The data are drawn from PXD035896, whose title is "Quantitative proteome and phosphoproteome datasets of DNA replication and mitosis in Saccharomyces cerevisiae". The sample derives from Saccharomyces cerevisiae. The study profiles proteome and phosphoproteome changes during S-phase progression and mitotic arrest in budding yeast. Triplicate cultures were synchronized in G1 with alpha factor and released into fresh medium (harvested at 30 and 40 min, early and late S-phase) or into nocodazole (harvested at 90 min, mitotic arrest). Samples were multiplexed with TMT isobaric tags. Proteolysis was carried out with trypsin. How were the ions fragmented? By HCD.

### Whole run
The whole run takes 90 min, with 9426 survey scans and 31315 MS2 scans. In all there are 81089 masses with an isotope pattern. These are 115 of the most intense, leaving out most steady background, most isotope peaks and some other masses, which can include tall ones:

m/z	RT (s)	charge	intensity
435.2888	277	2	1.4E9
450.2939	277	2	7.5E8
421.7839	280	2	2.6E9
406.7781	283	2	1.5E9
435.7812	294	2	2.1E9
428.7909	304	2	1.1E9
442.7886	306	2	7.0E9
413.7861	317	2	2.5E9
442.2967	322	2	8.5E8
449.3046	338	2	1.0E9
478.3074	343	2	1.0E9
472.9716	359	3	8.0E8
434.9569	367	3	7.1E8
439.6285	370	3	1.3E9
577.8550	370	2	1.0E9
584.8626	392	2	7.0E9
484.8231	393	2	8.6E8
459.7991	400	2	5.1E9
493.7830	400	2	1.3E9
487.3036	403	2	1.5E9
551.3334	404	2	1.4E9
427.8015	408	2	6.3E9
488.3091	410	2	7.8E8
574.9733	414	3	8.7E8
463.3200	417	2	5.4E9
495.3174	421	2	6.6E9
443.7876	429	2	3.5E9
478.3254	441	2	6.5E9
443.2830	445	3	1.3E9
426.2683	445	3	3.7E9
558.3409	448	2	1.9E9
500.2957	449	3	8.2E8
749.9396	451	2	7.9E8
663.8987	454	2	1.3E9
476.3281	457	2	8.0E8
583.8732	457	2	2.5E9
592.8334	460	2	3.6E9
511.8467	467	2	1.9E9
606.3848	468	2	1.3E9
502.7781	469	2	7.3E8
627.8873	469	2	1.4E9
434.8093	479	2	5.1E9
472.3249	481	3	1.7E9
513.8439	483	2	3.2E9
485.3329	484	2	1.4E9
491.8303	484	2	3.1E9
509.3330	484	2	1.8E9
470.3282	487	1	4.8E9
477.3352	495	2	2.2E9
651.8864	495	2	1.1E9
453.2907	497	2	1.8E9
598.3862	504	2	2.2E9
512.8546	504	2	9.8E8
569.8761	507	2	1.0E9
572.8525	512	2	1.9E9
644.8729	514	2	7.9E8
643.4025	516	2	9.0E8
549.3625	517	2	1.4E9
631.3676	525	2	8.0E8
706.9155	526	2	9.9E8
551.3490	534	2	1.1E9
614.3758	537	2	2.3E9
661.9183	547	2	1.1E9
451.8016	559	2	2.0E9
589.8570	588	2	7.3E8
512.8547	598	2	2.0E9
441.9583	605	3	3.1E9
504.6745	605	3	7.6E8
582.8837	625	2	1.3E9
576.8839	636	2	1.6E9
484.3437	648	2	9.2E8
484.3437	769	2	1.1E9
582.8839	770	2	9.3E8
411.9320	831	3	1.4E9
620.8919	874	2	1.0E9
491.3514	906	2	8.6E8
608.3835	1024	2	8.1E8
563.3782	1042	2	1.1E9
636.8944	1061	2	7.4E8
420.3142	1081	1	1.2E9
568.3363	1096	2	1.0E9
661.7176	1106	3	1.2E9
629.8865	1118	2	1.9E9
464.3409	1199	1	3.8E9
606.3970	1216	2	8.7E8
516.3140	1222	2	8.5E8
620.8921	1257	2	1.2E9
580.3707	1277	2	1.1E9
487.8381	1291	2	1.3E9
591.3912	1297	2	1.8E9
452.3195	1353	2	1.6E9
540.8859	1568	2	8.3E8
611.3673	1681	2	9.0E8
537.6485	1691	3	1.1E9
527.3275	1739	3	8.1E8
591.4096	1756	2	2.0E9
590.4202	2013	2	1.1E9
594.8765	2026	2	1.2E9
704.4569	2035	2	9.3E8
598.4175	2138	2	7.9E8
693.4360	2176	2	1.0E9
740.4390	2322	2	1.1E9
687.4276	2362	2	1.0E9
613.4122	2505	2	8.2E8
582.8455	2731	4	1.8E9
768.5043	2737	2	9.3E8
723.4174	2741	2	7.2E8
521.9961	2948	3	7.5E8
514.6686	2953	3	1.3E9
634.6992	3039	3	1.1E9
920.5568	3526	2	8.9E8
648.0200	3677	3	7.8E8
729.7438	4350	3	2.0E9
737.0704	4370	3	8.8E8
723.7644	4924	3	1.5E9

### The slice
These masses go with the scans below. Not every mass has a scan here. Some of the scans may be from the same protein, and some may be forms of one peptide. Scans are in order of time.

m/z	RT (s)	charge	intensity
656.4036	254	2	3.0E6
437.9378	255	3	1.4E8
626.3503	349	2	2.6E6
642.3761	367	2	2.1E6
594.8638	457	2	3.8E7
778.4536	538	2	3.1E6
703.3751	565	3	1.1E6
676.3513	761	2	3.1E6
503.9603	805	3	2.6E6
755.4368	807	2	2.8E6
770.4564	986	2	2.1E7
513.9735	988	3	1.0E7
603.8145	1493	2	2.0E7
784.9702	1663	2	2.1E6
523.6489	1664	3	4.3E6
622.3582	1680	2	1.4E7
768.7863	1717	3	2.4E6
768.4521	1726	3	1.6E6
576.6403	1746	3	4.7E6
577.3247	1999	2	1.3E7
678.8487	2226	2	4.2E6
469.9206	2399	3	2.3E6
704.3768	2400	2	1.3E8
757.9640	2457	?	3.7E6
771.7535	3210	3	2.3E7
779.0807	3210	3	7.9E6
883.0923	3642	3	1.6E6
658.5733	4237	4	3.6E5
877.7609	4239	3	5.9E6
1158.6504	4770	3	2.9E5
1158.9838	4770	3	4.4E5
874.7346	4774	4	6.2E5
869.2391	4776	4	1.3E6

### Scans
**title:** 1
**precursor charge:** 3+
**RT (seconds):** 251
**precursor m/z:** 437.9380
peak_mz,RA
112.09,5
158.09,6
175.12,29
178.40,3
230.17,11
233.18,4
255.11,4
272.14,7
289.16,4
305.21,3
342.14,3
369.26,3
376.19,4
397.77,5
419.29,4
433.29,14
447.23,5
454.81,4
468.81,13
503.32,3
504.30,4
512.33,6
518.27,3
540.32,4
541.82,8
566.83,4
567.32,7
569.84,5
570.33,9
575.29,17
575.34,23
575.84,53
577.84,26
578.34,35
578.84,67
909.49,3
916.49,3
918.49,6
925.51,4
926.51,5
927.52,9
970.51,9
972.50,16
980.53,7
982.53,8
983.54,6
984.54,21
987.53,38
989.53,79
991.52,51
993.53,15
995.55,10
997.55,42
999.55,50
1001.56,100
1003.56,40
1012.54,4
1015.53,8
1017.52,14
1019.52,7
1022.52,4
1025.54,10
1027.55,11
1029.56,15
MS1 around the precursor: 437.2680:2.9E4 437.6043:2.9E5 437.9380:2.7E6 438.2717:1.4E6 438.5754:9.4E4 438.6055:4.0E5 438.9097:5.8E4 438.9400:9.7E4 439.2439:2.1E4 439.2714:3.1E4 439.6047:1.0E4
Peptide: (tmtpro)-K(tmtpro)GAASNR - very likely
Matched peaks: 175.12 [y1] | 289.16 [y2] | 376.19 [y3] | 447.23 [y4] | 518.27 [y5] | 575.29 [y6] | 369.26 [b1^2+] | 397.77 [b2^2+] | 433.29 [b3^2+] | 468.81 [b4^2+] | 512.33 [b5^2+] | 158.09 [y1-NH3] | 272.14 [y2-NH3] | 503.32 [b5-H2O^2+] | 112.09 [Imm-R-NH3] | 305.21 [intact tag]

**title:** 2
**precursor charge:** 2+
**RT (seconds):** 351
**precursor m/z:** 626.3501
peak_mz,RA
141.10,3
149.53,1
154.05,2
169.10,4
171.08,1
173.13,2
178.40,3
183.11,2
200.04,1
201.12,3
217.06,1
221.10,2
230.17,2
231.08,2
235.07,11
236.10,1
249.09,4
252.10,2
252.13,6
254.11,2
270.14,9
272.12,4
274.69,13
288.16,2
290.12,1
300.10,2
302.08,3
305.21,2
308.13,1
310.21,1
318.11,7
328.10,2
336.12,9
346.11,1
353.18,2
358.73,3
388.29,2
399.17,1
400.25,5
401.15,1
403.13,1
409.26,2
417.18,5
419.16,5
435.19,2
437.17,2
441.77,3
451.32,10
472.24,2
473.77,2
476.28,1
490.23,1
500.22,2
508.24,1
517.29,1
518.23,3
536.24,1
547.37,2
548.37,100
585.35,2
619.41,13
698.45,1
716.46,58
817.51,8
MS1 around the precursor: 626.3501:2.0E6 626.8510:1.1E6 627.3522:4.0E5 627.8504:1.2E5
Peptide: VTSM(ox)TPAPK(tmtpro) - near certain
Matched peaks: 451.32 [y1] | 548.37 [y2] | 619.41 [y3] | 716.46 [y4] | 358.73 [y4^2+] | 817.51 [y5] | 409.26 [y5^2+] | 201.12 [b2] | 288.16 [b3] | 435.19 [b4] | 536.24 [b5] | 698.45 [y4-H2O] | 400.25 [y5-H2O^2+] | 473.77 [y6-H2O^2+] | 517.29 [y7-H2O^2+] | 183.11 [b2-H2O] | 270.14 [b3-H2O] | 417.18 [b4-H2O] | 472.24 [b5-CH4SO] | 518.23 [b5-H2O] | 173.13 [a2] | 508.24 [a5] | 141.10 [int(PA-CO)] | 169.10 [int(PA)] | 217.06 [int(SM(ox)-H2O)] | 221.10 [int(M(ox)T-CO)] | 231.08 [int(M(ox)T-H2O)] | 235.07 [int(SM(ox))] | 249.09 [int(M(ox)T)] | 318.11 [int(TSM(ox)-H2O)] | 336.12 [int(TSM(ox))] | 437.17 [int(TSM(ox)T)] | 305.21 [intact tag]

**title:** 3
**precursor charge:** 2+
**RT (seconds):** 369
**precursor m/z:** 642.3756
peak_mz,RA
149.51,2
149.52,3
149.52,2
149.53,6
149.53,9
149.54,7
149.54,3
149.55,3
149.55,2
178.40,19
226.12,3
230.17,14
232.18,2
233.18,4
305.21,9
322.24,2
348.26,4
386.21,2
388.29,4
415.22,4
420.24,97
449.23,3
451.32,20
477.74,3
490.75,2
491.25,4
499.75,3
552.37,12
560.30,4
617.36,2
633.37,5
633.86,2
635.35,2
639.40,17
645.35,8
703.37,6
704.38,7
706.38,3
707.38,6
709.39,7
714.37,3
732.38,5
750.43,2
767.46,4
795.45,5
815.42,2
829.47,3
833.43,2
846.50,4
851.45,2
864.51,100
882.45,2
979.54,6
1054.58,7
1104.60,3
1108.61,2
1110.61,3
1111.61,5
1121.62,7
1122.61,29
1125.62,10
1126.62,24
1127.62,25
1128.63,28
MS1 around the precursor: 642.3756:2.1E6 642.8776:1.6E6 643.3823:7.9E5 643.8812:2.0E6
Peptide: (tmtpro)-DPTGGTK(tmtpro) - long shot
Matched peaks: 451.32 [y1] | 552.37 [y2] | 767.46 [y5] | 864.51 [y6] | 420.24 [b1] | 732.38 [b5] | 833.43 [b6] | 750.43 [y5-NH3] | 846.50 [y6-H2O] | 714.37 [b5-H2O] | 815.42 [b6-H2O] | 633.37 [precursor-H2O^2+] | 633.86 [precursor-NH3^2+] | 305.21 [intact tag]

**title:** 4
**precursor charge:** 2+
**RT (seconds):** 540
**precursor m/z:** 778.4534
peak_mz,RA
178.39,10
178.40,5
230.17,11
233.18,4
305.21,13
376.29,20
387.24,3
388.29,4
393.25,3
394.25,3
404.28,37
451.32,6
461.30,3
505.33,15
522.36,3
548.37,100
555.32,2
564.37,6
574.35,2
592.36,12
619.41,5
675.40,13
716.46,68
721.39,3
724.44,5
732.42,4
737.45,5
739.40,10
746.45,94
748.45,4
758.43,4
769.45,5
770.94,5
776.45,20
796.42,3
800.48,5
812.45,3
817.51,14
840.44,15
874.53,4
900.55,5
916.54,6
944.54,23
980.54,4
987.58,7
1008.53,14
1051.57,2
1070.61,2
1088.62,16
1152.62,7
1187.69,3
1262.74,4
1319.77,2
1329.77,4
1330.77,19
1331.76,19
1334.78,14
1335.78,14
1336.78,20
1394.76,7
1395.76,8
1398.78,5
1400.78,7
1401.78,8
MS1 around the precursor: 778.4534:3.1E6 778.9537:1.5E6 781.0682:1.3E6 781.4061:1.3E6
Relative to scan 2, the neutral mass is about 304.21 Da heavier. The peaks in common include that scan's y1, y2, y3, y4 and y5. Shifted by that mass: that scan's b2 to 505.33, b3 to 592.36, b4 to 739.40, b5 to 840.44.
Peptide: (tmtpro)-VTSM(ox)TPAPK(tmtpro) - near certain
Matched peaks: 451.32 [y1] | 548.37 [y2] | 619.41 [y3] | 716.46 [y4] | 817.51 [y5] | 1051.57 [y7] | 1152.62 [y8] | 404.28 [b1] | 505.33 [b2] | 592.36 [b3] | 739.40 [b4] | 840.44 [b5] | 1008.53 [b7] | 800.48 [y5-NH3] | 900.55 [y6-CH4SO] | 987.58 [y7-CH4SO] | 1088.62 [y8-CH4SO] | 574.35 [b3-H2O] | 675.40 [b4-CH4SO] | 721.39 [b4-H2O] | 776.45 [b5-CH4SO] | 944.54 [b7-CH4SO] | 376.29 [a1] | 564.37 [a3] | 812.45 [a5] | 980.54 [a7] | 746.45 [precursor-CH4SO^2+] | 769.45 [precursor-H2O^2+] | 305.21 [intact tag]

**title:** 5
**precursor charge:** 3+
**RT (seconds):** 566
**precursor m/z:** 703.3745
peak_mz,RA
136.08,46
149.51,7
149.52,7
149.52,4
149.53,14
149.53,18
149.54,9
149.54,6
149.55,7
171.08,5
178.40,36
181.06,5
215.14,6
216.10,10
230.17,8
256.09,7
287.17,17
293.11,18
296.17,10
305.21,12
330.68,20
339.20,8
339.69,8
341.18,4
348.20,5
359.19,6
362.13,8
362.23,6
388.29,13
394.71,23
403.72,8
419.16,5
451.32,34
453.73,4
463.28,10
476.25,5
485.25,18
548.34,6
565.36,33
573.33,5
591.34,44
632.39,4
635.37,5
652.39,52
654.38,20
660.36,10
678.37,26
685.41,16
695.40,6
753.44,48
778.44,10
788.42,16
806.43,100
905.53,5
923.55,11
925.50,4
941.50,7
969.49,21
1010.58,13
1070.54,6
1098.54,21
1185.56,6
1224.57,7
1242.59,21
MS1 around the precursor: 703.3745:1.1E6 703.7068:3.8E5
Peptide: (tmtpro)-GTQSQYESGLTSNK(tmtpro) - near certain
Matched peaks: 451.32 [y1] | 565.36 [y2] | 652.39 [y3] | 753.44 [y4] | 923.55 [y6] | 1010.58 [y7] | 362.23 [b1] | 463.28 [b2] | 591.34 [b3] | 678.37 [b4] | 806.43 [b5] | 969.49 [b6] | 1098.54 [b7] | 1185.56 [b8] | 1242.59 [b9] | 548.34 [y2-NH3] | 635.37 [y3-NH3] | 905.53 [y6-H2O] | 573.33 [b3-H2O] | 660.36 [b4-H2O] | 788.42 [b5-H2O] | 1224.57 [b9-H2O] | 778.44 [a5] | 941.50 [a6] | 1070.54 [a7] | 215.14 [int(LT)] | 216.10 [int(QS)] | 293.11 [int(YE)] | 359.19 [int(SGLT)] | 136.08 [Imm-Y] | 305.21 [intact tag]

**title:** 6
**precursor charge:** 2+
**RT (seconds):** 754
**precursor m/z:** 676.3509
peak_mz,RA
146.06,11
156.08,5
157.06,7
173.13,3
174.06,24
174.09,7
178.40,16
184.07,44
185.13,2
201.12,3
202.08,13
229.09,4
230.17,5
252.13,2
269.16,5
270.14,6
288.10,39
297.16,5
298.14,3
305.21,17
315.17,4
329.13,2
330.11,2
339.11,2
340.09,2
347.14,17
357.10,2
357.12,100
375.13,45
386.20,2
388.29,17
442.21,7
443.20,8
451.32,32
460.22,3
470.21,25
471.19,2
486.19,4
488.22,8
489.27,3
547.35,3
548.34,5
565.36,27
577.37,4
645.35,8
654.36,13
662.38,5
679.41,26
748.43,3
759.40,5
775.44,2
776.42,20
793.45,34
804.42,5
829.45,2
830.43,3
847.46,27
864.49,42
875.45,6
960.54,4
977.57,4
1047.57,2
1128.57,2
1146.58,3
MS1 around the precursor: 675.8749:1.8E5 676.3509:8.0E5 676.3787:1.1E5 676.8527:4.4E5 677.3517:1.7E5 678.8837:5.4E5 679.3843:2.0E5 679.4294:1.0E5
Peptide: (ac)-MNSLANNNK(tmtpro) - near certain
Matched peaks: 451.32 [y1] | 565.36 [y2] | 679.41 [y3] | 793.45 [y4] | 864.49 [y5] | 977.57 [y6] | 174.06 [b1] | 288.10 [b2] | 375.13 [b3] | 488.22 [b4] | 547.35 [y2-H2O] | 548.34 [y2-NH3] | 662.38 [y3-NH3] | 775.44 [y4-H2O] | 776.42 [y4-NH3] | 847.46 [y5-NH3] | 960.54 [y6-NH3] | 1047.57 [y7-NH3] | 357.12 [b3-H2O] | 470.21 [b4-H2O] | 471.19 [b4-NH3] | 146.06 [a1] | 347.14 [a3] | 460.22 [a4] | 173.13 [int(SL-CO)] | 174.09 [int(NS-CO)] | 184.07 [int(NS-H2O)] | 185.13 [int(LA)] | 201.12 [int(SL)] | 202.08 [int(NS)] | 229.09 [int(NN)] | 297.16 [int(NSL-H2O)] | 315.17 [int(NSL)] | 386.20 [int(NSLA)] | 305.21 [intact tag]

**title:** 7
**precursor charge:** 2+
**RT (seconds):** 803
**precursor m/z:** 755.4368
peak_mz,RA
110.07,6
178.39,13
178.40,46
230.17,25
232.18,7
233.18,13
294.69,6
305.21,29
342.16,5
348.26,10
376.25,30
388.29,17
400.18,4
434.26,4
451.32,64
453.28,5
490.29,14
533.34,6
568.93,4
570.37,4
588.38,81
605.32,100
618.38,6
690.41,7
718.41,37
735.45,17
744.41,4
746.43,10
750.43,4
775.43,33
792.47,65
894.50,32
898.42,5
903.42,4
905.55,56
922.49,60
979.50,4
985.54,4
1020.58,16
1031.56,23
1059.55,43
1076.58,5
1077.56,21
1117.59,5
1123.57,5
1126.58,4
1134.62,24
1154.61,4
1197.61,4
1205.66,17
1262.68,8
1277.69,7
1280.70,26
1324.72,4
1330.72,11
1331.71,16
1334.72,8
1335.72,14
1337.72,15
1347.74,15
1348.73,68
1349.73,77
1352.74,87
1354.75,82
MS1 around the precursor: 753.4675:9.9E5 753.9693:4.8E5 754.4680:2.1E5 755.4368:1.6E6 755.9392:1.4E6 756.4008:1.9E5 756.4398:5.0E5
Peptide: (tmtpro)-ANDIGFHK(tmtpro) - near certain
Matched peaks: 451.32 [y1] | 588.38 [y2] | 735.45 [y3] | 792.47 [y4] | 905.55 [y5] | 453.28 [y5^2+] | 1020.58 [y6] | 1134.62 [y7] | 376.25 [b1] | 490.29 [b2] | 605.32 [b3] | 718.41 [b4] | 775.43 [b5] | 922.49 [b6] | 1059.55 [b7] | 570.37 [y2-H2O] | 1117.59 [y7-NH3] | 348.26 [a1] | 690.41 [a4] | 894.50 [a6] | 1031.56 [a7] | 746.43 [precursor-H2O^2+] | 342.16 [int(GFH)] | 400.18 [int(NDIG)] | 110.07 [Imm-H] | 305.21 [intact tag]

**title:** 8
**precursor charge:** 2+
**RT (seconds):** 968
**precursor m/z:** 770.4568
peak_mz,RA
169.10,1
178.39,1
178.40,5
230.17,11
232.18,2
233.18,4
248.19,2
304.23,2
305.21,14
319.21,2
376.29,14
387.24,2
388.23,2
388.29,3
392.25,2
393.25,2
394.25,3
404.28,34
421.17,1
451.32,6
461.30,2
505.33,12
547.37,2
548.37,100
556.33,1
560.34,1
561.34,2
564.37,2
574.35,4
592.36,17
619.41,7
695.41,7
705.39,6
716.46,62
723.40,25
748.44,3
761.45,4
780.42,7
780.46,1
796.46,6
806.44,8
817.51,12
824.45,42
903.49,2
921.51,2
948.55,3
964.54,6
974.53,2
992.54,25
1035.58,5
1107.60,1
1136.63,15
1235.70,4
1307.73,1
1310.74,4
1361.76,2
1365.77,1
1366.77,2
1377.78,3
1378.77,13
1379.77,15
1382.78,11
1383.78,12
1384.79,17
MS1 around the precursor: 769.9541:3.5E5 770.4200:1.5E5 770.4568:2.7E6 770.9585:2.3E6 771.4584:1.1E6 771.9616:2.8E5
Relative to scan 4, this peptide measures about 15.99 Da lighter. Recurring here: scan 4's b1, b2, b3, y1, y2, y3, y4 and y5. Moved by the same mass: that scan's b4 to 723.40, b5 to 824.45, b7 to 992.54, y7 to 1035.58, y8 to 1136.63.
Peptide: (tmtpro)-VTSMTPAPK(tmtpro) - near certain
Matched peaks: 451.32 [y1] | 548.37 [y2] | 619.41 [y3] | 716.46 [y4] | 817.51 [y5] | 948.55 [y6] | 1035.58 [y7] | 1136.63 [y8] | 404.28 [b1] | 505.33 [b2] | 592.36 [b3] | 723.40 [b4] | 824.45 [b5] | 921.51 [b6] | 992.54 [b7] | 574.35 [b3-H2O] | 705.39 [b4-H2O] | 806.44 [b5-H2O] | 903.49 [b6-H2O] | 974.53 [b7-H2O] | 376.29 [a1] | 564.37 [a3] | 695.41 [a4] | 796.46 [a5] | 964.54 [a7] | 761.45 [precursor-H2O^2+] | 169.10 [int(PA)] | 421.17 [int(TSMT)] | 305.21 [intact tag]

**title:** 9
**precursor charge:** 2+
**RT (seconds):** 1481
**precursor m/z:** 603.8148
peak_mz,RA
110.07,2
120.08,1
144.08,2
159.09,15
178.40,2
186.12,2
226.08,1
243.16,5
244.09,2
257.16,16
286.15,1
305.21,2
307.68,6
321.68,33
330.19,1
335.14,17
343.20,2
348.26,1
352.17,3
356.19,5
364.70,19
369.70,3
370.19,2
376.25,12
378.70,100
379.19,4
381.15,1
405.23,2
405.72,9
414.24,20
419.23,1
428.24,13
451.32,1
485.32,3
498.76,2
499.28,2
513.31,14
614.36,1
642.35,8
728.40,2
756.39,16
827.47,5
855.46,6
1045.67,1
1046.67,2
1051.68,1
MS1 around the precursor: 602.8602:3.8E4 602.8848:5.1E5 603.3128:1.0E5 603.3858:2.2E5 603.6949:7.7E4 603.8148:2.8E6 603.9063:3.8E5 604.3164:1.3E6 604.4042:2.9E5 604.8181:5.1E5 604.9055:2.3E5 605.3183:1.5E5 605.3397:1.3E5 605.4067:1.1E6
Peptide: (tmtpro)-AHENVWF - very likely
Matched peaks: 352.17 [y2] | 376.25 [b1] | 513.31 [b2] | 642.35 [b3] | 756.39 [b4] | 378.70 [b4^2+] | 855.46 [b5] | 428.24 [b5^2+] | 369.70 [b4-H2O^2+] | 370.19 [b4-NH3^2+] | 419.23 [b5-H2O^2+] | 348.26 [a1] | 485.32 [a2] | 614.36 [a3] | 728.40 [a4] | 827.47 [a5] | 226.08 [int(EN-H2O)] | 244.09 [int(EN)] | 286.15 [int(VW)] | 381.15 [int(HEN)] | 110.07 [Imm-H] | 120.08 [Imm-F] | 159.09 [Imm-W] | 305.21 [intact tag]

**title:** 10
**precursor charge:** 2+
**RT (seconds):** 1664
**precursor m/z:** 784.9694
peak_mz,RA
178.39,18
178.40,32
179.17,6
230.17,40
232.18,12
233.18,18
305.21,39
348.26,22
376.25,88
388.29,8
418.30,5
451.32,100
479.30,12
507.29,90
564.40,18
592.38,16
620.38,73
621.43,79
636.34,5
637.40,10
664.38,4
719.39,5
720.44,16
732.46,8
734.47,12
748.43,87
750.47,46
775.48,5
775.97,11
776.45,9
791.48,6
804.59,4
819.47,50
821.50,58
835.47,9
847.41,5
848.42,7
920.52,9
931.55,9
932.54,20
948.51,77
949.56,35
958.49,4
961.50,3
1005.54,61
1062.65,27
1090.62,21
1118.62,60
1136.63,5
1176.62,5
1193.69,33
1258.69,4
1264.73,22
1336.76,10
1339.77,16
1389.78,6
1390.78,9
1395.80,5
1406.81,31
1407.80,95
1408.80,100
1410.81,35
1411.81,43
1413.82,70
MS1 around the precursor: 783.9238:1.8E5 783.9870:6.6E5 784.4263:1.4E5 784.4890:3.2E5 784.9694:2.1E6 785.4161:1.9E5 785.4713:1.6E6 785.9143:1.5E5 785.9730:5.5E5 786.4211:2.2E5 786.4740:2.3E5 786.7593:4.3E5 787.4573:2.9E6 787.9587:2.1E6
Peptide: (tmtpro)-AMLQAEGIK(tmtpro) - near certain
Matched peaks: 451.32 [y1] | 564.40 [y2] | 621.43 [y3] | 750.47 [y4] | 821.50 [y5] | 949.56 [y6] | 1062.65 [y7] | 1193.69 [y8] | 376.25 [b1] | 507.29 [b2] | 620.38 [b3] | 748.43 [b4] | 819.47 [b5] | 948.51 [b6] | 1005.54 [b7] | 1118.62 [b8] | 732.46 [y4-H2O] | 931.55 [y6-H2O] | 932.54 [y6-NH3] | 348.26 [a1] | 479.30 [a2] | 592.38 [a3] | 720.44 [a4] | 791.48 [a5] | 920.52 [a6] | 1090.62 [a8] | 775.97 [precursor-H2O^2+] | 776.45 [precursor-NH3^2+] | 305.21 [intact tag]

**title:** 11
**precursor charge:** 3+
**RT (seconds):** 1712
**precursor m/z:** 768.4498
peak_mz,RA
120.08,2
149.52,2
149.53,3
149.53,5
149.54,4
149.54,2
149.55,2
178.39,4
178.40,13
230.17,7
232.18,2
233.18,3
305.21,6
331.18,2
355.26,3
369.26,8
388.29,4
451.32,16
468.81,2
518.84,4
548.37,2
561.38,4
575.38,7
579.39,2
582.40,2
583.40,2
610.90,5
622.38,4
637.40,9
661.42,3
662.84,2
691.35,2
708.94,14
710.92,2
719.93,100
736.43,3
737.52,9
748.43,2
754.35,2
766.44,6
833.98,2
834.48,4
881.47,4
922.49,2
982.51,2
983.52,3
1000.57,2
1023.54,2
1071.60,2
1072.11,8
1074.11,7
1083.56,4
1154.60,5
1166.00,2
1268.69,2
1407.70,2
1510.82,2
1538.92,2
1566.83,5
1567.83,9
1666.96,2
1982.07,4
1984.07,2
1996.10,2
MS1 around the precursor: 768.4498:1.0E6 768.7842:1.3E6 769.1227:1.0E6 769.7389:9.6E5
Peptide: (tmtpro)-K(tmtpro)PTTLATTDEWK(tmtpro) - near certain
Matched peaks: 451.32 [y1] | 637.40 [y2] | 766.44 [y3] | 881.47 [y4] | 982.51 [y5] | 1083.56 [y6] | 1154.60 [y7] | 1566.83 [y11] | 737.52 [b1] | 369.26 [b1^2+] | 518.84 [b4^2+] | 575.38 [b5^2+] | 610.90 [b6^2+] | 661.42 [b7^2+] | 1666.96 [b10] | 833.98 [b10^2+] | 748.43 [y3-H2O] | 305.21 [intact tag] | 1567.83 [y11 M+1]

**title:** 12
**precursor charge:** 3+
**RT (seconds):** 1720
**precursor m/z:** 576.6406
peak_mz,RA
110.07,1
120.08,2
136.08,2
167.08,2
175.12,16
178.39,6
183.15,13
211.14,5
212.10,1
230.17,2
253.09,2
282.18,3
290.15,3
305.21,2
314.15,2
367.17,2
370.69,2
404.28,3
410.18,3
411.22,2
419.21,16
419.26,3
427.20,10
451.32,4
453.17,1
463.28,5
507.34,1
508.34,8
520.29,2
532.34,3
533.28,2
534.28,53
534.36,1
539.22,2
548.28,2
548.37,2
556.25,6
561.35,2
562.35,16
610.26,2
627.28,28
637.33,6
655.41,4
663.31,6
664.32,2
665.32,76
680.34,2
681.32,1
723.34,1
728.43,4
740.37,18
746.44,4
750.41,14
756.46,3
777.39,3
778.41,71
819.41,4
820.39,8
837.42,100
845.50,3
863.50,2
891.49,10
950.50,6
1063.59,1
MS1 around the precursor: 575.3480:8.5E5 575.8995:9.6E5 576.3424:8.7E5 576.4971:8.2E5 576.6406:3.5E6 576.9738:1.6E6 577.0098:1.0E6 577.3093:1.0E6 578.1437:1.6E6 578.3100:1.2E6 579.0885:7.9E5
Peptide: (tmtpro)-NDMLIPLAEHDR - near certain
Matched peaks: 175.12 [y1] | 290.15 [y2] | 427.20 [y3] | 556.25 [y4] | 627.28 [y5] | 314.15 [y5^2+] | 740.37 [y6] | 370.69 [y6^2+] | 837.42 [y7] | 419.21 [y7^2+] | 950.50 [y8] | 1063.59 [y9] | 419.26 [b1] | 534.28 [b2] | 665.32 [b3] | 778.41 [b4] | 891.49 [b5] | 410.18 [y3-NH3] | 539.22 [y4-NH3] | 610.26 [y5-NH3] | 723.34 [y6-NH3] | 819.41 [y7-H2O] | 820.39 [y7-NH3] | 637.33 [a3] | 750.41 [a4] | 863.50 [a5] | 183.15 [int(IP-CO)] | 211.14 [int(IP)] | 253.09 [int(HD)] | 282.18 [int(PLA)] | 411.22 [int(PLAE)] | 453.17 [int(AEHD)] | 548.28 [int(PLAEH)] | 663.31 [int(PLAEHD)] | 110.07 [Imm-H] | 305.21 [intact tag]
Looks chimeric with: (tmtpro)-SAVPSVQTFGK(tmtpro), 3+, precursor 577.01. Ions: 451.32 [y1] | 463.28 [b2] | 508.34 [y2] | 562.35 [b3] | 655.41 [y3] | 746.44 [b5] | 756.46 [y4] | 845.50 [b6]

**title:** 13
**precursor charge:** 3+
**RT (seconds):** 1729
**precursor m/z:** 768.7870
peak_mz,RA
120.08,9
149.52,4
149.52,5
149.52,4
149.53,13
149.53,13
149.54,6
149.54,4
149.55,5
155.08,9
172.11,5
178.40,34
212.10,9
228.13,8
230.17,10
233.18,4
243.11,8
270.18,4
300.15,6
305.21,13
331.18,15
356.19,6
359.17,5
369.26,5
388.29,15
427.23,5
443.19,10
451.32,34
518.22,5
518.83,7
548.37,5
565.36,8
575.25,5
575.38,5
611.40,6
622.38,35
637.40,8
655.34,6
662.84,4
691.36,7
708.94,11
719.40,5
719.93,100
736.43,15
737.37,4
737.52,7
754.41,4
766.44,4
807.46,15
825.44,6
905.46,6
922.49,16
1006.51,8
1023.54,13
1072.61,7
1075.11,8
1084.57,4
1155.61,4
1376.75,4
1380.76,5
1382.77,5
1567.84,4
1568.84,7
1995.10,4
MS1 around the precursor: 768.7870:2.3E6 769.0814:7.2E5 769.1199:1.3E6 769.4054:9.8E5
Peptide: (tmtpro)-K(tmtpro)PTTLATTDEWK(tmtpro) picked at isotope +1 - very likely
Matched peaks: 451.32 [y1] | 637.40 [y2] | 766.44 [y3] | 737.52 [b1] | 369.26 [b1^2+] | 518.83 [b4^2+] | 575.38 [b5^2+] | 305.21 [intact tag]

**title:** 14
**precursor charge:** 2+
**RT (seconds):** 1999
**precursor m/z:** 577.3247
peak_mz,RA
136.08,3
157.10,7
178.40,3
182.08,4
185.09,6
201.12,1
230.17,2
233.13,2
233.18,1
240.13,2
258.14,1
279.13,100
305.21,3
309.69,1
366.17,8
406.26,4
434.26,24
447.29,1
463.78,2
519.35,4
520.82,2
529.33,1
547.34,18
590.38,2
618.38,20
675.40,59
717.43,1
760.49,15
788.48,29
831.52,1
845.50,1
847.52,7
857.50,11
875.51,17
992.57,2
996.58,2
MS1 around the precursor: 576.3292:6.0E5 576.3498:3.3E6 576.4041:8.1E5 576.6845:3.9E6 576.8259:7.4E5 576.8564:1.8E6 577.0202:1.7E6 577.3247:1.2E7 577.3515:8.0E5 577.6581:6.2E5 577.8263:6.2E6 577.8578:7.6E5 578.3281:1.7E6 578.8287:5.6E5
Peptide: (tmtpro)-EIAGLSPY - near certain
Matched peaks: 182.08 [y1] | 279.13 [y2] | 366.17 [y3] | 434.26 [b1] | 547.34 [b2] | 618.38 [b3] | 675.40 [b4] | 788.48 [b5] | 875.51 [b6] | 529.33 [b2-H2O] | 857.50 [b6-H2O] | 406.26 [a1] | 519.35 [a2] | 590.38 [a3] | 760.49 [a5] | 847.52 [a6] | 157.10 [int(SP-CO)] | 185.09 [int(SP)] | 201.12 [int(LS)] | 240.13 [int(GLS-H2O)] | 258.14 [int(GLS)] | 136.08 [Imm-Y] | 305.21 [intact tag]

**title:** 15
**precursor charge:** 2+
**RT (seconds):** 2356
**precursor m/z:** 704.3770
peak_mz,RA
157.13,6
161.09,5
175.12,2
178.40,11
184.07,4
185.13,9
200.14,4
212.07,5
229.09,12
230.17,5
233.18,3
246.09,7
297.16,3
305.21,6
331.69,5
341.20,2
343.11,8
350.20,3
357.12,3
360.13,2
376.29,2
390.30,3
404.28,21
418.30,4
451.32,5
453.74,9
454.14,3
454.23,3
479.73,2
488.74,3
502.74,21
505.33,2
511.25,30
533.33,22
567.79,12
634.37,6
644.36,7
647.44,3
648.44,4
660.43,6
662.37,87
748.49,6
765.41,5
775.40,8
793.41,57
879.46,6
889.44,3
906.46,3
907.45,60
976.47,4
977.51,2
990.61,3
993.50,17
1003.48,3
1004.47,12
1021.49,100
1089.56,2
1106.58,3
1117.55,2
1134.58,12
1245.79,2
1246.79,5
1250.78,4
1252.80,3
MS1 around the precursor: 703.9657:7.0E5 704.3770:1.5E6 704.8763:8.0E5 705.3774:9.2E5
Peptide: (tmtpro)-VEEMNNIIAA - near certain
Matched peaks: 161.09 [y2] | 1004.47 [y9] | 404.28 [b1] | 533.33 [b2] | 662.37 [b3] | 793.41 [b4] | 907.45 [b5] | 1021.49 [b6] | 1134.58 [b7] | 644.36 [b3-H2O] | 775.40 [b4-H2O] | 889.44 [b5-H2O] | 1003.48 [b6-H2O] | 1117.55 [b7-NH3] | 376.29 [a1] | 505.33 [a2] | 634.37 [a3] | 765.41 [a4] | 879.46 [a5] | 993.50 [a6] | 1106.58 [a7] | 157.13 [int(IA-CO)] | 185.13 [int(IA)] | 229.09 [int(NN)] | 246.09 [int(MN)] | 360.13 [int(MNN)] | 305.21 [intact tag]

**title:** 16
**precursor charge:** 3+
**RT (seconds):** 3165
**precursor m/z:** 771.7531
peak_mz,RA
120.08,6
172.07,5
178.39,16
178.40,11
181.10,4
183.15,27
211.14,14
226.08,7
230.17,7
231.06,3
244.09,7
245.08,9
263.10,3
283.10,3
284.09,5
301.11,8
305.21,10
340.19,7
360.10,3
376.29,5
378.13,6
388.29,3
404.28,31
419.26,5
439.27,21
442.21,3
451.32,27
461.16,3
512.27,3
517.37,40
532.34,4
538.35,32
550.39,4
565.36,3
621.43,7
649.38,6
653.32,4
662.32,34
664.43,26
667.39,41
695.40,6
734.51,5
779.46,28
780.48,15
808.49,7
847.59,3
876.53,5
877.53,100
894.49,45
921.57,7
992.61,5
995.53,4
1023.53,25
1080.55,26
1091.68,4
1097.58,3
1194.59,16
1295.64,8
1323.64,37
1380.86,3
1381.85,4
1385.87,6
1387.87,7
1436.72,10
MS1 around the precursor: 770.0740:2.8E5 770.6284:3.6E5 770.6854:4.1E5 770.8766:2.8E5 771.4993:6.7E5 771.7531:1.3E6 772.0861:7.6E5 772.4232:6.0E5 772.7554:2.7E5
Peptide: (tmtpro)-VIFDDEGNEIPLESK(tmtpro) - near certain
Matched peaks: 451.32 [y1] | 538.35 [y2] | 667.39 [y3] | 780.48 [y4] | 877.53 [y5] | 439.27 [y5^2+] | 404.28 [b1] | 517.37 [b2] | 664.43 [b3] | 779.46 [b4] | 894.49 [b5] | 1023.53 [b6] | 1080.55 [b7] | 1194.59 [b8] | 1323.64 [b9] | 1436.72 [b10] | 649.38 [y3-H2O] | 376.29 [a1] | 995.53 [a6] | 1295.64 [a9] | 172.07 [int(GN)] | 183.15 [int(IP-CO)] | 211.14 [int(IP)] | 226.08 [int(NE-H2O)] | 231.06 [int(DD)] | 244.09 [int(NE)] | 245.08 [int(DE)] | 263.10 [int(FD)] | 283.10 [int(EGN-H2O)] | 301.11 [int(EGN)] | 340.19 [int(EIP)] | 360.10 [int(DDE)] | 378.13 [int(FDD)] | 120.08 [Imm-F] | 305.21 [intact tag]

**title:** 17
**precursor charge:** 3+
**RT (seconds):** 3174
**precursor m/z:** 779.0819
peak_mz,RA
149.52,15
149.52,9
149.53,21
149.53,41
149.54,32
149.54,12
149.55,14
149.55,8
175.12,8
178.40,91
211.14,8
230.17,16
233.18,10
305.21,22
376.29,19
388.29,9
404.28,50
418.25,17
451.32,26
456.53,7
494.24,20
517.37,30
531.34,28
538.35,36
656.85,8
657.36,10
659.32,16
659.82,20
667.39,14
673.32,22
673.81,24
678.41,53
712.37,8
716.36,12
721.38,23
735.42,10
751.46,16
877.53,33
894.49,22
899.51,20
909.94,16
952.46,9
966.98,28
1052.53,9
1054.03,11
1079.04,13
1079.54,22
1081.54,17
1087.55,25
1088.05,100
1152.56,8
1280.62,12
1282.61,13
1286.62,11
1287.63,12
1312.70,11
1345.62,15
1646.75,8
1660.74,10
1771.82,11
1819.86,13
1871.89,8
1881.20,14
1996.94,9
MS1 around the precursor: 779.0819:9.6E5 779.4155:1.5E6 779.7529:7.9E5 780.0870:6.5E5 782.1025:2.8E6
Relative to scan 16, this peptide measures about 21.99 Da heavier. The peaks in common include that scan's b1, b2, b5, y1, y2, y3 and y5. Moved by the same mass: that scan's b9 to 1345.62.
Peptide: (tmtpro)-VIFDDEGNEIPLESK(tmtpro), carrying a sodium ion in place of a proton (+21.982 Da) at an undetermined site - very likely
Matched peaks: 451.32 [y1] | 538.35 [y2] | 667.39 [y3] | 877.53 [y5] | 1312.70 [y9] | 656.85 [y9^2+] | 721.38 [y10^2+] | 909.94 [y13^2+] | 404.28 [b1] | 517.37 [b2] | 894.49 [b5] | 1345.62 [b9] | 712.37 [y10-H2O^2+] | 376.29 [a1] | 305.21 [intact tag] | 657.36 [y9^2+ M+1]

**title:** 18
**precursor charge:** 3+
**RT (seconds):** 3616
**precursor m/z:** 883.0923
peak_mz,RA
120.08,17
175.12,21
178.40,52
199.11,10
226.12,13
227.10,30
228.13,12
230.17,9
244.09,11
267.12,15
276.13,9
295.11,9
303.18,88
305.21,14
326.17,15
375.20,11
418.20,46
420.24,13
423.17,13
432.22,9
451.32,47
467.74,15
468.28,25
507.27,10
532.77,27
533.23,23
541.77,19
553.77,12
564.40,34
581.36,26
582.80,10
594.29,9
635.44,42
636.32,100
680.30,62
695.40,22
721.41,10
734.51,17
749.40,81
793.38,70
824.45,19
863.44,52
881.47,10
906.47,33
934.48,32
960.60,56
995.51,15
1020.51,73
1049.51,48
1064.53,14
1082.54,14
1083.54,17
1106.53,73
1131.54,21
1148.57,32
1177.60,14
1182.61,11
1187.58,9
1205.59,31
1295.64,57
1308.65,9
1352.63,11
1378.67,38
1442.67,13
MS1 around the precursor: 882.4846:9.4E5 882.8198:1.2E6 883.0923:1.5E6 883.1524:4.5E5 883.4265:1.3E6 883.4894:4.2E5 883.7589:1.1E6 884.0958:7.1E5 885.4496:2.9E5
Peptide: (tmtpro)-DSEINADGVM(ox)FQNIIFDDGAR - near certain
Matched peaks: 175.12 [y1] | 303.18 [y3] | 418.20 [y4] | 533.23 [y5] | 267.12 [y5^2+] | 680.30 [y6] | 793.38 [y7] | 906.47 [y8] | 1020.51 [y9] | 1148.57 [y10] | 1295.64 [y11] | 1442.67 [y12] | 420.24 [b1] | 507.27 [b2] | 636.32 [b3] | 749.40 [b4] | 863.44 [b5] | 934.48 [b6] | 1049.51 [b7] | 1106.53 [b8] | 1205.59 [b9] | 1352.63 [b10] | 1131.54 [y10-NH3] | 1378.67 [y12-CH4SO] | 1187.58 [b9-H2O] | 721.41 [a4] | 1177.60 [a9] | 228.13 [int(IN)] | 244.09 [int(ADG)] | 276.13 [int(FQ)] | 295.11 [int(M(ox)F)] | 423.17 [int(M(ox)FQ)] | 120.08 [Imm-F] | 305.21 [intact tag]

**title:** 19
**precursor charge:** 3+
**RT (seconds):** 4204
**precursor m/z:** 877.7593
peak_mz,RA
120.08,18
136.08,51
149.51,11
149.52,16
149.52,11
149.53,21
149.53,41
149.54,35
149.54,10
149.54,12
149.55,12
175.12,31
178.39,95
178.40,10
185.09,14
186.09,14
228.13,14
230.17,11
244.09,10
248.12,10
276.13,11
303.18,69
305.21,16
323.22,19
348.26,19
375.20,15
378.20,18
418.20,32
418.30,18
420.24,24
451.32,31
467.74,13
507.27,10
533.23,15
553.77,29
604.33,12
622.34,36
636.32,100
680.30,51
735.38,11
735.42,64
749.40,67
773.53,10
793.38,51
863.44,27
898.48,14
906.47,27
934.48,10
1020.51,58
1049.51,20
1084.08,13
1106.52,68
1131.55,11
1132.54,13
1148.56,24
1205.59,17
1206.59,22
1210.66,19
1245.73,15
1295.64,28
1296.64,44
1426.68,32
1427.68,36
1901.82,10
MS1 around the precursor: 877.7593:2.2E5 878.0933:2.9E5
Compared with scan 18, this peptide measures about 16.00 Da lighter. The peaks in common include scan 18's y4, y5, y6, y7, y8, y9, y10 and y11. Shifted by that mass: scan 18's y12 to 1426.68.
Peptide: (tmtpro)-DSEINADGVMFQNIIFDDGAR - near certain
Matched peaks: 175.12 [y1] | 303.18 [y3] | 418.20 [y4] | 533.23 [y5] | 680.30 [y6] | 793.38 [y7] | 906.47 [y8] | 1020.51 [y9] | 1148.56 [y10] | 1295.64 [y11] | 1426.68 [y12] | 420.24 [b1] | 507.27 [b2] | 636.32 [b3] | 749.40 [b4] | 863.44 [b5] | 934.48 [b6] | 1049.51 [b7] | 1106.52 [b8] | 1205.59 [b9] | 1131.55 [y10-NH3] | 186.09 [int(NA)] | 228.13 [int(IN)] | 244.09 [int(ADG)] | 276.13 [int(FQ)] | 120.08 [Imm-F] | 305.21 [intact tag] | 1132.54 [y10-NH3 M+1] | 1206.59 [b9 M+1] | 1296.64 [y11 M+1] | 1427.68 [y12 M+1]

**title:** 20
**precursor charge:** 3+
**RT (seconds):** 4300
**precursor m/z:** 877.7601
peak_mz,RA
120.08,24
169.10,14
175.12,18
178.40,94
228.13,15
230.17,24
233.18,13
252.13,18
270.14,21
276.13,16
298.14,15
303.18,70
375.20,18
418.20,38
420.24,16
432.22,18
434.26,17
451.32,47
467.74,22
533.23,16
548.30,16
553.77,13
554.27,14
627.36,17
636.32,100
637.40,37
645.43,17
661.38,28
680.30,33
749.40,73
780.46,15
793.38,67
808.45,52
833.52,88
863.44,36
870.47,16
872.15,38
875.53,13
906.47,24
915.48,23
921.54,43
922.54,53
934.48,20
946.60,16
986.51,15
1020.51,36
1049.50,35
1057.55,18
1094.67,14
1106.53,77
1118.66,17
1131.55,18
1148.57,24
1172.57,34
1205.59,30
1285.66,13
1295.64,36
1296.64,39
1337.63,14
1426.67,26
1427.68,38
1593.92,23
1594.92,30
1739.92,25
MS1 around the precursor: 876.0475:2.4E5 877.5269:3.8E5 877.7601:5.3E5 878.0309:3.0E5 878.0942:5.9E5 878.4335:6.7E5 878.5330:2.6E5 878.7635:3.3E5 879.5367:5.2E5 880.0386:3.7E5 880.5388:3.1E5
The same precursor as scan 19, but 2 min later. The peaks in common include scan 19's y5, y6, y7, y8, y9, y10, y11 and y12.
Peptide: (tmtpro)-DSEINADGVMFQNIIFDDGAR - near certain
Matched peaks: 175.12 [y1] | 303.18 [y3] | 418.20 [y4] | 533.23 [y5] | 680.30 [y6] | 793.38 [y7] | 906.47 [y8] | 1020.51 [y9] | 1148.57 [y10] | 1295.64 [y11] | 1426.67 [y12] | 420.24 [b1] | 636.32 [b3] | 749.40 [b4] | 863.44 [b5] | 934.48 [b6] | 1049.50 [b7] | 1106.53 [b8] | 1205.59 [b9] | 1131.55 [y10-NH3] | 228.13 [int(IN)] | 276.13 [int(FQ)] | 120.08 [Imm-F] | 1296.64 [y11 M+1] | 1427.68 [y12 M+1]

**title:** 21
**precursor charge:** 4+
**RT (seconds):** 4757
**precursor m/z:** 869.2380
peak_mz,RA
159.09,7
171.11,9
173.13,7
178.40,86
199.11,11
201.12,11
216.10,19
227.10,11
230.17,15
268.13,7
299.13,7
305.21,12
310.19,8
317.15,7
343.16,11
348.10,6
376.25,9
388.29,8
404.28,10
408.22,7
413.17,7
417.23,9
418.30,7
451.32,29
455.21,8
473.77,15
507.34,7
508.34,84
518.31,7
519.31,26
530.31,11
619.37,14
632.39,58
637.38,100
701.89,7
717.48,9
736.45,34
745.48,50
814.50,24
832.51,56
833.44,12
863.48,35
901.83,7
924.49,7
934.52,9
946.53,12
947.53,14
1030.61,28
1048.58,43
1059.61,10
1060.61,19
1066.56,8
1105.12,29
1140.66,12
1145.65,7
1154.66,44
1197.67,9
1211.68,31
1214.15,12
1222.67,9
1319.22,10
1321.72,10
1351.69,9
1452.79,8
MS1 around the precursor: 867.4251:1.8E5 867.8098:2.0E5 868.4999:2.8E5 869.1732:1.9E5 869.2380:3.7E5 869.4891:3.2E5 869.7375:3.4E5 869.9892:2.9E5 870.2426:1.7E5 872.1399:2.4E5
Peptide: (tmtpro)-VDLISPTPELDLNRLDLVNTNTVEGK(tmtpro) - near certain
Matched peaks: 451.32 [y1] | 508.34 [y2] | 637.38 [y3] | 736.45 [y4] | 1222.67 [y19^2+] | 1321.72 [y21^2+] | 404.28 [b1] | 519.31 [b2] | 632.39 [b3] | 745.48 [b4] | 832.51 [b5] | 1030.61 [b7] | 934.52 [b14^2+] | 1048.58 [b16^2+] | 1105.12 [b17^2+] | 1154.66 [b18^2+] | 1211.68 [b19^2+] | 1319.22 [b21^2+] | 619.37 [y3-H2O] | 310.19 [y3-H2O^2+] | 1214.15 [y19-NH3^2+] | 814.50 [b5-H2O] | 1145.65 [b18-H2O^2+] | 717.48 [a4] | 171.11 [int(PT-CO)] | 173.13 [int(IS-CO)] | 199.11 [int(PT)] | 201.12 [int(IS)] | 216.10 [int(NT)] | 227.10 [int(PE)] | 299.13 [int(TNT-H2O)] | 317.15 [int(TNT)] | 343.16 [int(DLN)] | 455.21 [int(PELD)] | 305.21 [intact tag]

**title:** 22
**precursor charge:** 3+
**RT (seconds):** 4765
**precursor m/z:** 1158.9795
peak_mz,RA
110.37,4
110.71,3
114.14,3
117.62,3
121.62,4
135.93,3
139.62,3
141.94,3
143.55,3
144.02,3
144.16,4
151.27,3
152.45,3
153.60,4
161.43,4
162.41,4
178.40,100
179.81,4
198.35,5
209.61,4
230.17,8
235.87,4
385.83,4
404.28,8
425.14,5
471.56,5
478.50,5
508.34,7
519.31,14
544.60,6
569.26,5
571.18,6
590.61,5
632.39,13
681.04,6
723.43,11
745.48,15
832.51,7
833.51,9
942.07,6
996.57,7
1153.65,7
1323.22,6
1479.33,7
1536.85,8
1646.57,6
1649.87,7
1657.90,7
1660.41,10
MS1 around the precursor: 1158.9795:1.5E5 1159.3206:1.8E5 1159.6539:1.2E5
Peptide: (tmtpro)-VDLISPTPELDLN(deam)RLDLVNTNTVEGK(tmtpro) - long shot; alternatively (tmtpro)-VDLISPTPELDLNRLDLVNTN(deam)TVEGK(tmtpro) - long shot; alternatively (tmtpro)-VDLISPTPELDLNRLDLVN(deam)TNTVEGK(tmtpro) - long shot; alternatively (tmtpro)-VDLISPTPELDLNRLDLVNTNTVEGK(tmtpro) picked at isotope +1 - long shot
A deamidated peptide is hard to tell from a heavier isotope of the unmodified one.
Matched peaks, taking the likeliest candidate: 508.34 [y2] | 404.28 [b1] | 519.31 [b2] | 632.39 [b3] | 745.48 [b4] | 832.51 [b5]

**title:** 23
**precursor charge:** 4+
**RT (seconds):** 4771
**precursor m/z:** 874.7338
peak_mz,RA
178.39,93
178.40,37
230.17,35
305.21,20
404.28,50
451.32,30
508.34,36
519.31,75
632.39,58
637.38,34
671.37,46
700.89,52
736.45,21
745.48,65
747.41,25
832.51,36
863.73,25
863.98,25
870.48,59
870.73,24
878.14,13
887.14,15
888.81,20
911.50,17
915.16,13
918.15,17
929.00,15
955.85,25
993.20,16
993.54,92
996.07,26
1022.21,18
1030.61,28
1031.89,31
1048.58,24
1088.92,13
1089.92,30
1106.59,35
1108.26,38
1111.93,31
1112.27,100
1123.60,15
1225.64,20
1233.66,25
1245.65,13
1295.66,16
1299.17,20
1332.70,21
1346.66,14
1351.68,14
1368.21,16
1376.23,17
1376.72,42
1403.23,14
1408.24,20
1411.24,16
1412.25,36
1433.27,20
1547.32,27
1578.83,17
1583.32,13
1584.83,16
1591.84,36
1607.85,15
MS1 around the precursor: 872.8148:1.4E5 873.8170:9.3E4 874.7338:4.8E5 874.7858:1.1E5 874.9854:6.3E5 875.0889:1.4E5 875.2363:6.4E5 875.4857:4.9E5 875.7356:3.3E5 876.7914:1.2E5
Peptide: unidentified

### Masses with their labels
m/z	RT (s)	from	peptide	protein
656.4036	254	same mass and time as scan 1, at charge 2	(tmtpro)-K(tmtpro)GAASNR	RPL36A (or a close relative)
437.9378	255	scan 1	(tmtpro)-K(tmtpro)GAASNR	RPL36A (or a close relative)
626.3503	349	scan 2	VTSM(ox)TPAPK(tmtpro)	RPL36A
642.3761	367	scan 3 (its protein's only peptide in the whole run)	(tmtpro)-DPTGGTK(tmtpro) (only a guess)	SPT14, if the peptide is right (rests on one peptide)
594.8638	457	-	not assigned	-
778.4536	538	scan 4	(tmtpro)-VTSM(ox)TPAPK(tmtpro)	RPL36A
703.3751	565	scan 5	(tmtpro)-GTQSQYESGLTSNK(tmtpro)	CBF1
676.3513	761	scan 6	(ac)-MNSLANNNK(tmtpro)	CBF1
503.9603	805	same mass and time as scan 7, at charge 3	(tmtpro)-ANDIGFHK(tmtpro)	RPS29B
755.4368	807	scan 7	(tmtpro)-ANDIGFHK(tmtpro)	RPS29B
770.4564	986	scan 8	(tmtpro)-VTSMTPAPK(tmtpro)	RPL36A
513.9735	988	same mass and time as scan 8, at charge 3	(tmtpro)-VTSMTPAPK(tmtpro)	RPL36A
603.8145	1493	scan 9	(tmtpro)-AHENVWF	RPS29B (or a close relative)
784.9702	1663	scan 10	(tmtpro)-AMLQAEGIK(tmtpro)	RRP14
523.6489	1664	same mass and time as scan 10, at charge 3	(tmtpro)-AMLQAEGIK(tmtpro)	RRP14
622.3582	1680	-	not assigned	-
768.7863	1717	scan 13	(tmtpro)-K(tmtpro)PTTLATTDEWK(tmtpro) picked at isotope +1	CBF1
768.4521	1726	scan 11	(tmtpro)-K(tmtpro)PTTLATTDEWK(tmtpro)	CBF1
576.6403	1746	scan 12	(tmtpro)-NDMLIPLAEHDR	CBF1
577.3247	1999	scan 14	(tmtpro)-EIAGLSPY	RPL36A (or a close relative)
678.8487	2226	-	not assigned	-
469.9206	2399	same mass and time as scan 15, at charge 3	(tmtpro)-VEEMNNIIAA	RPL36A (or a close relative)
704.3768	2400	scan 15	(tmtpro)-VEEMNNIIAA	RPL36A (or a close relative)
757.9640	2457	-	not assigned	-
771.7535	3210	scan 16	(tmtpro)-VIFDDEGNEIPLESK(tmtpro)	RRP14
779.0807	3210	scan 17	(tmtpro)-VIFDDEGNEIPLESK(tmtpro) plus a sodium ion in place of a proton (+21.982 Da), site not determined	RRP14
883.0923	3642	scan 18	(tmtpro)-DSEINADGVM(ox)FQNIIFDDGAR	RRP14
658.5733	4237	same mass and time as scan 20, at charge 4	(tmtpro)-DSEINADGVMFQNIIFDDGAR	RRP14
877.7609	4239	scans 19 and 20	(tmtpro)-DSEINADGVMFQNIIFDDGAR	RRP14
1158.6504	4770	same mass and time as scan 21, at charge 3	(tmtpro)-VDLISPTPELDLNRLDLVNTNTVEGK(tmtpro)	YML6
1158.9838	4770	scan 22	(tmtpro)-VDLISPTPELDLN(deam)RLDLVNTNTVEGK(tmtpro) (only a guess)	YML6, if the peptide is right
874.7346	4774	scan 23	not assigned	-
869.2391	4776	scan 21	(tmtpro)-VDLISPTPELDLNRLDLVNTNTVEGK(tmtpro)	YML6

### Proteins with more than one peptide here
- Scans 1, 2, 4, 8, 14 and 15: 4 peptides of Large ribosomal subunit protein eL36A (RPL36A, P05745). These scans cover residues 17-25, 30-36, 46-53 and 87-96 of its 100 residues. 3 of the peptides could also come from a close relative.
- Scans 5, 6, 11, 12 and 13: 4 peptides of Centromere-binding protein 1 (CBF1, P17106). These scans cover residues 1-9, 66-79, 166-177 and 209-220 of its 351 residues.
- Scans 7 and 9: 2 peptides of Small ribosomal subunit protein uS14B (RPS29B, P41058). These scans cover residues 2-8 and 47-54 of its 56 residues. 1 of the peptides could also come from a close relative.
- Scans 10, 16, 17, 18, 19 and 20: 3 peptides of Ribosomal RNA-processing protein 14 (RRP14, P36080). These scans cover residues 133-147, 255-275 and 331-339 of its 434 residues.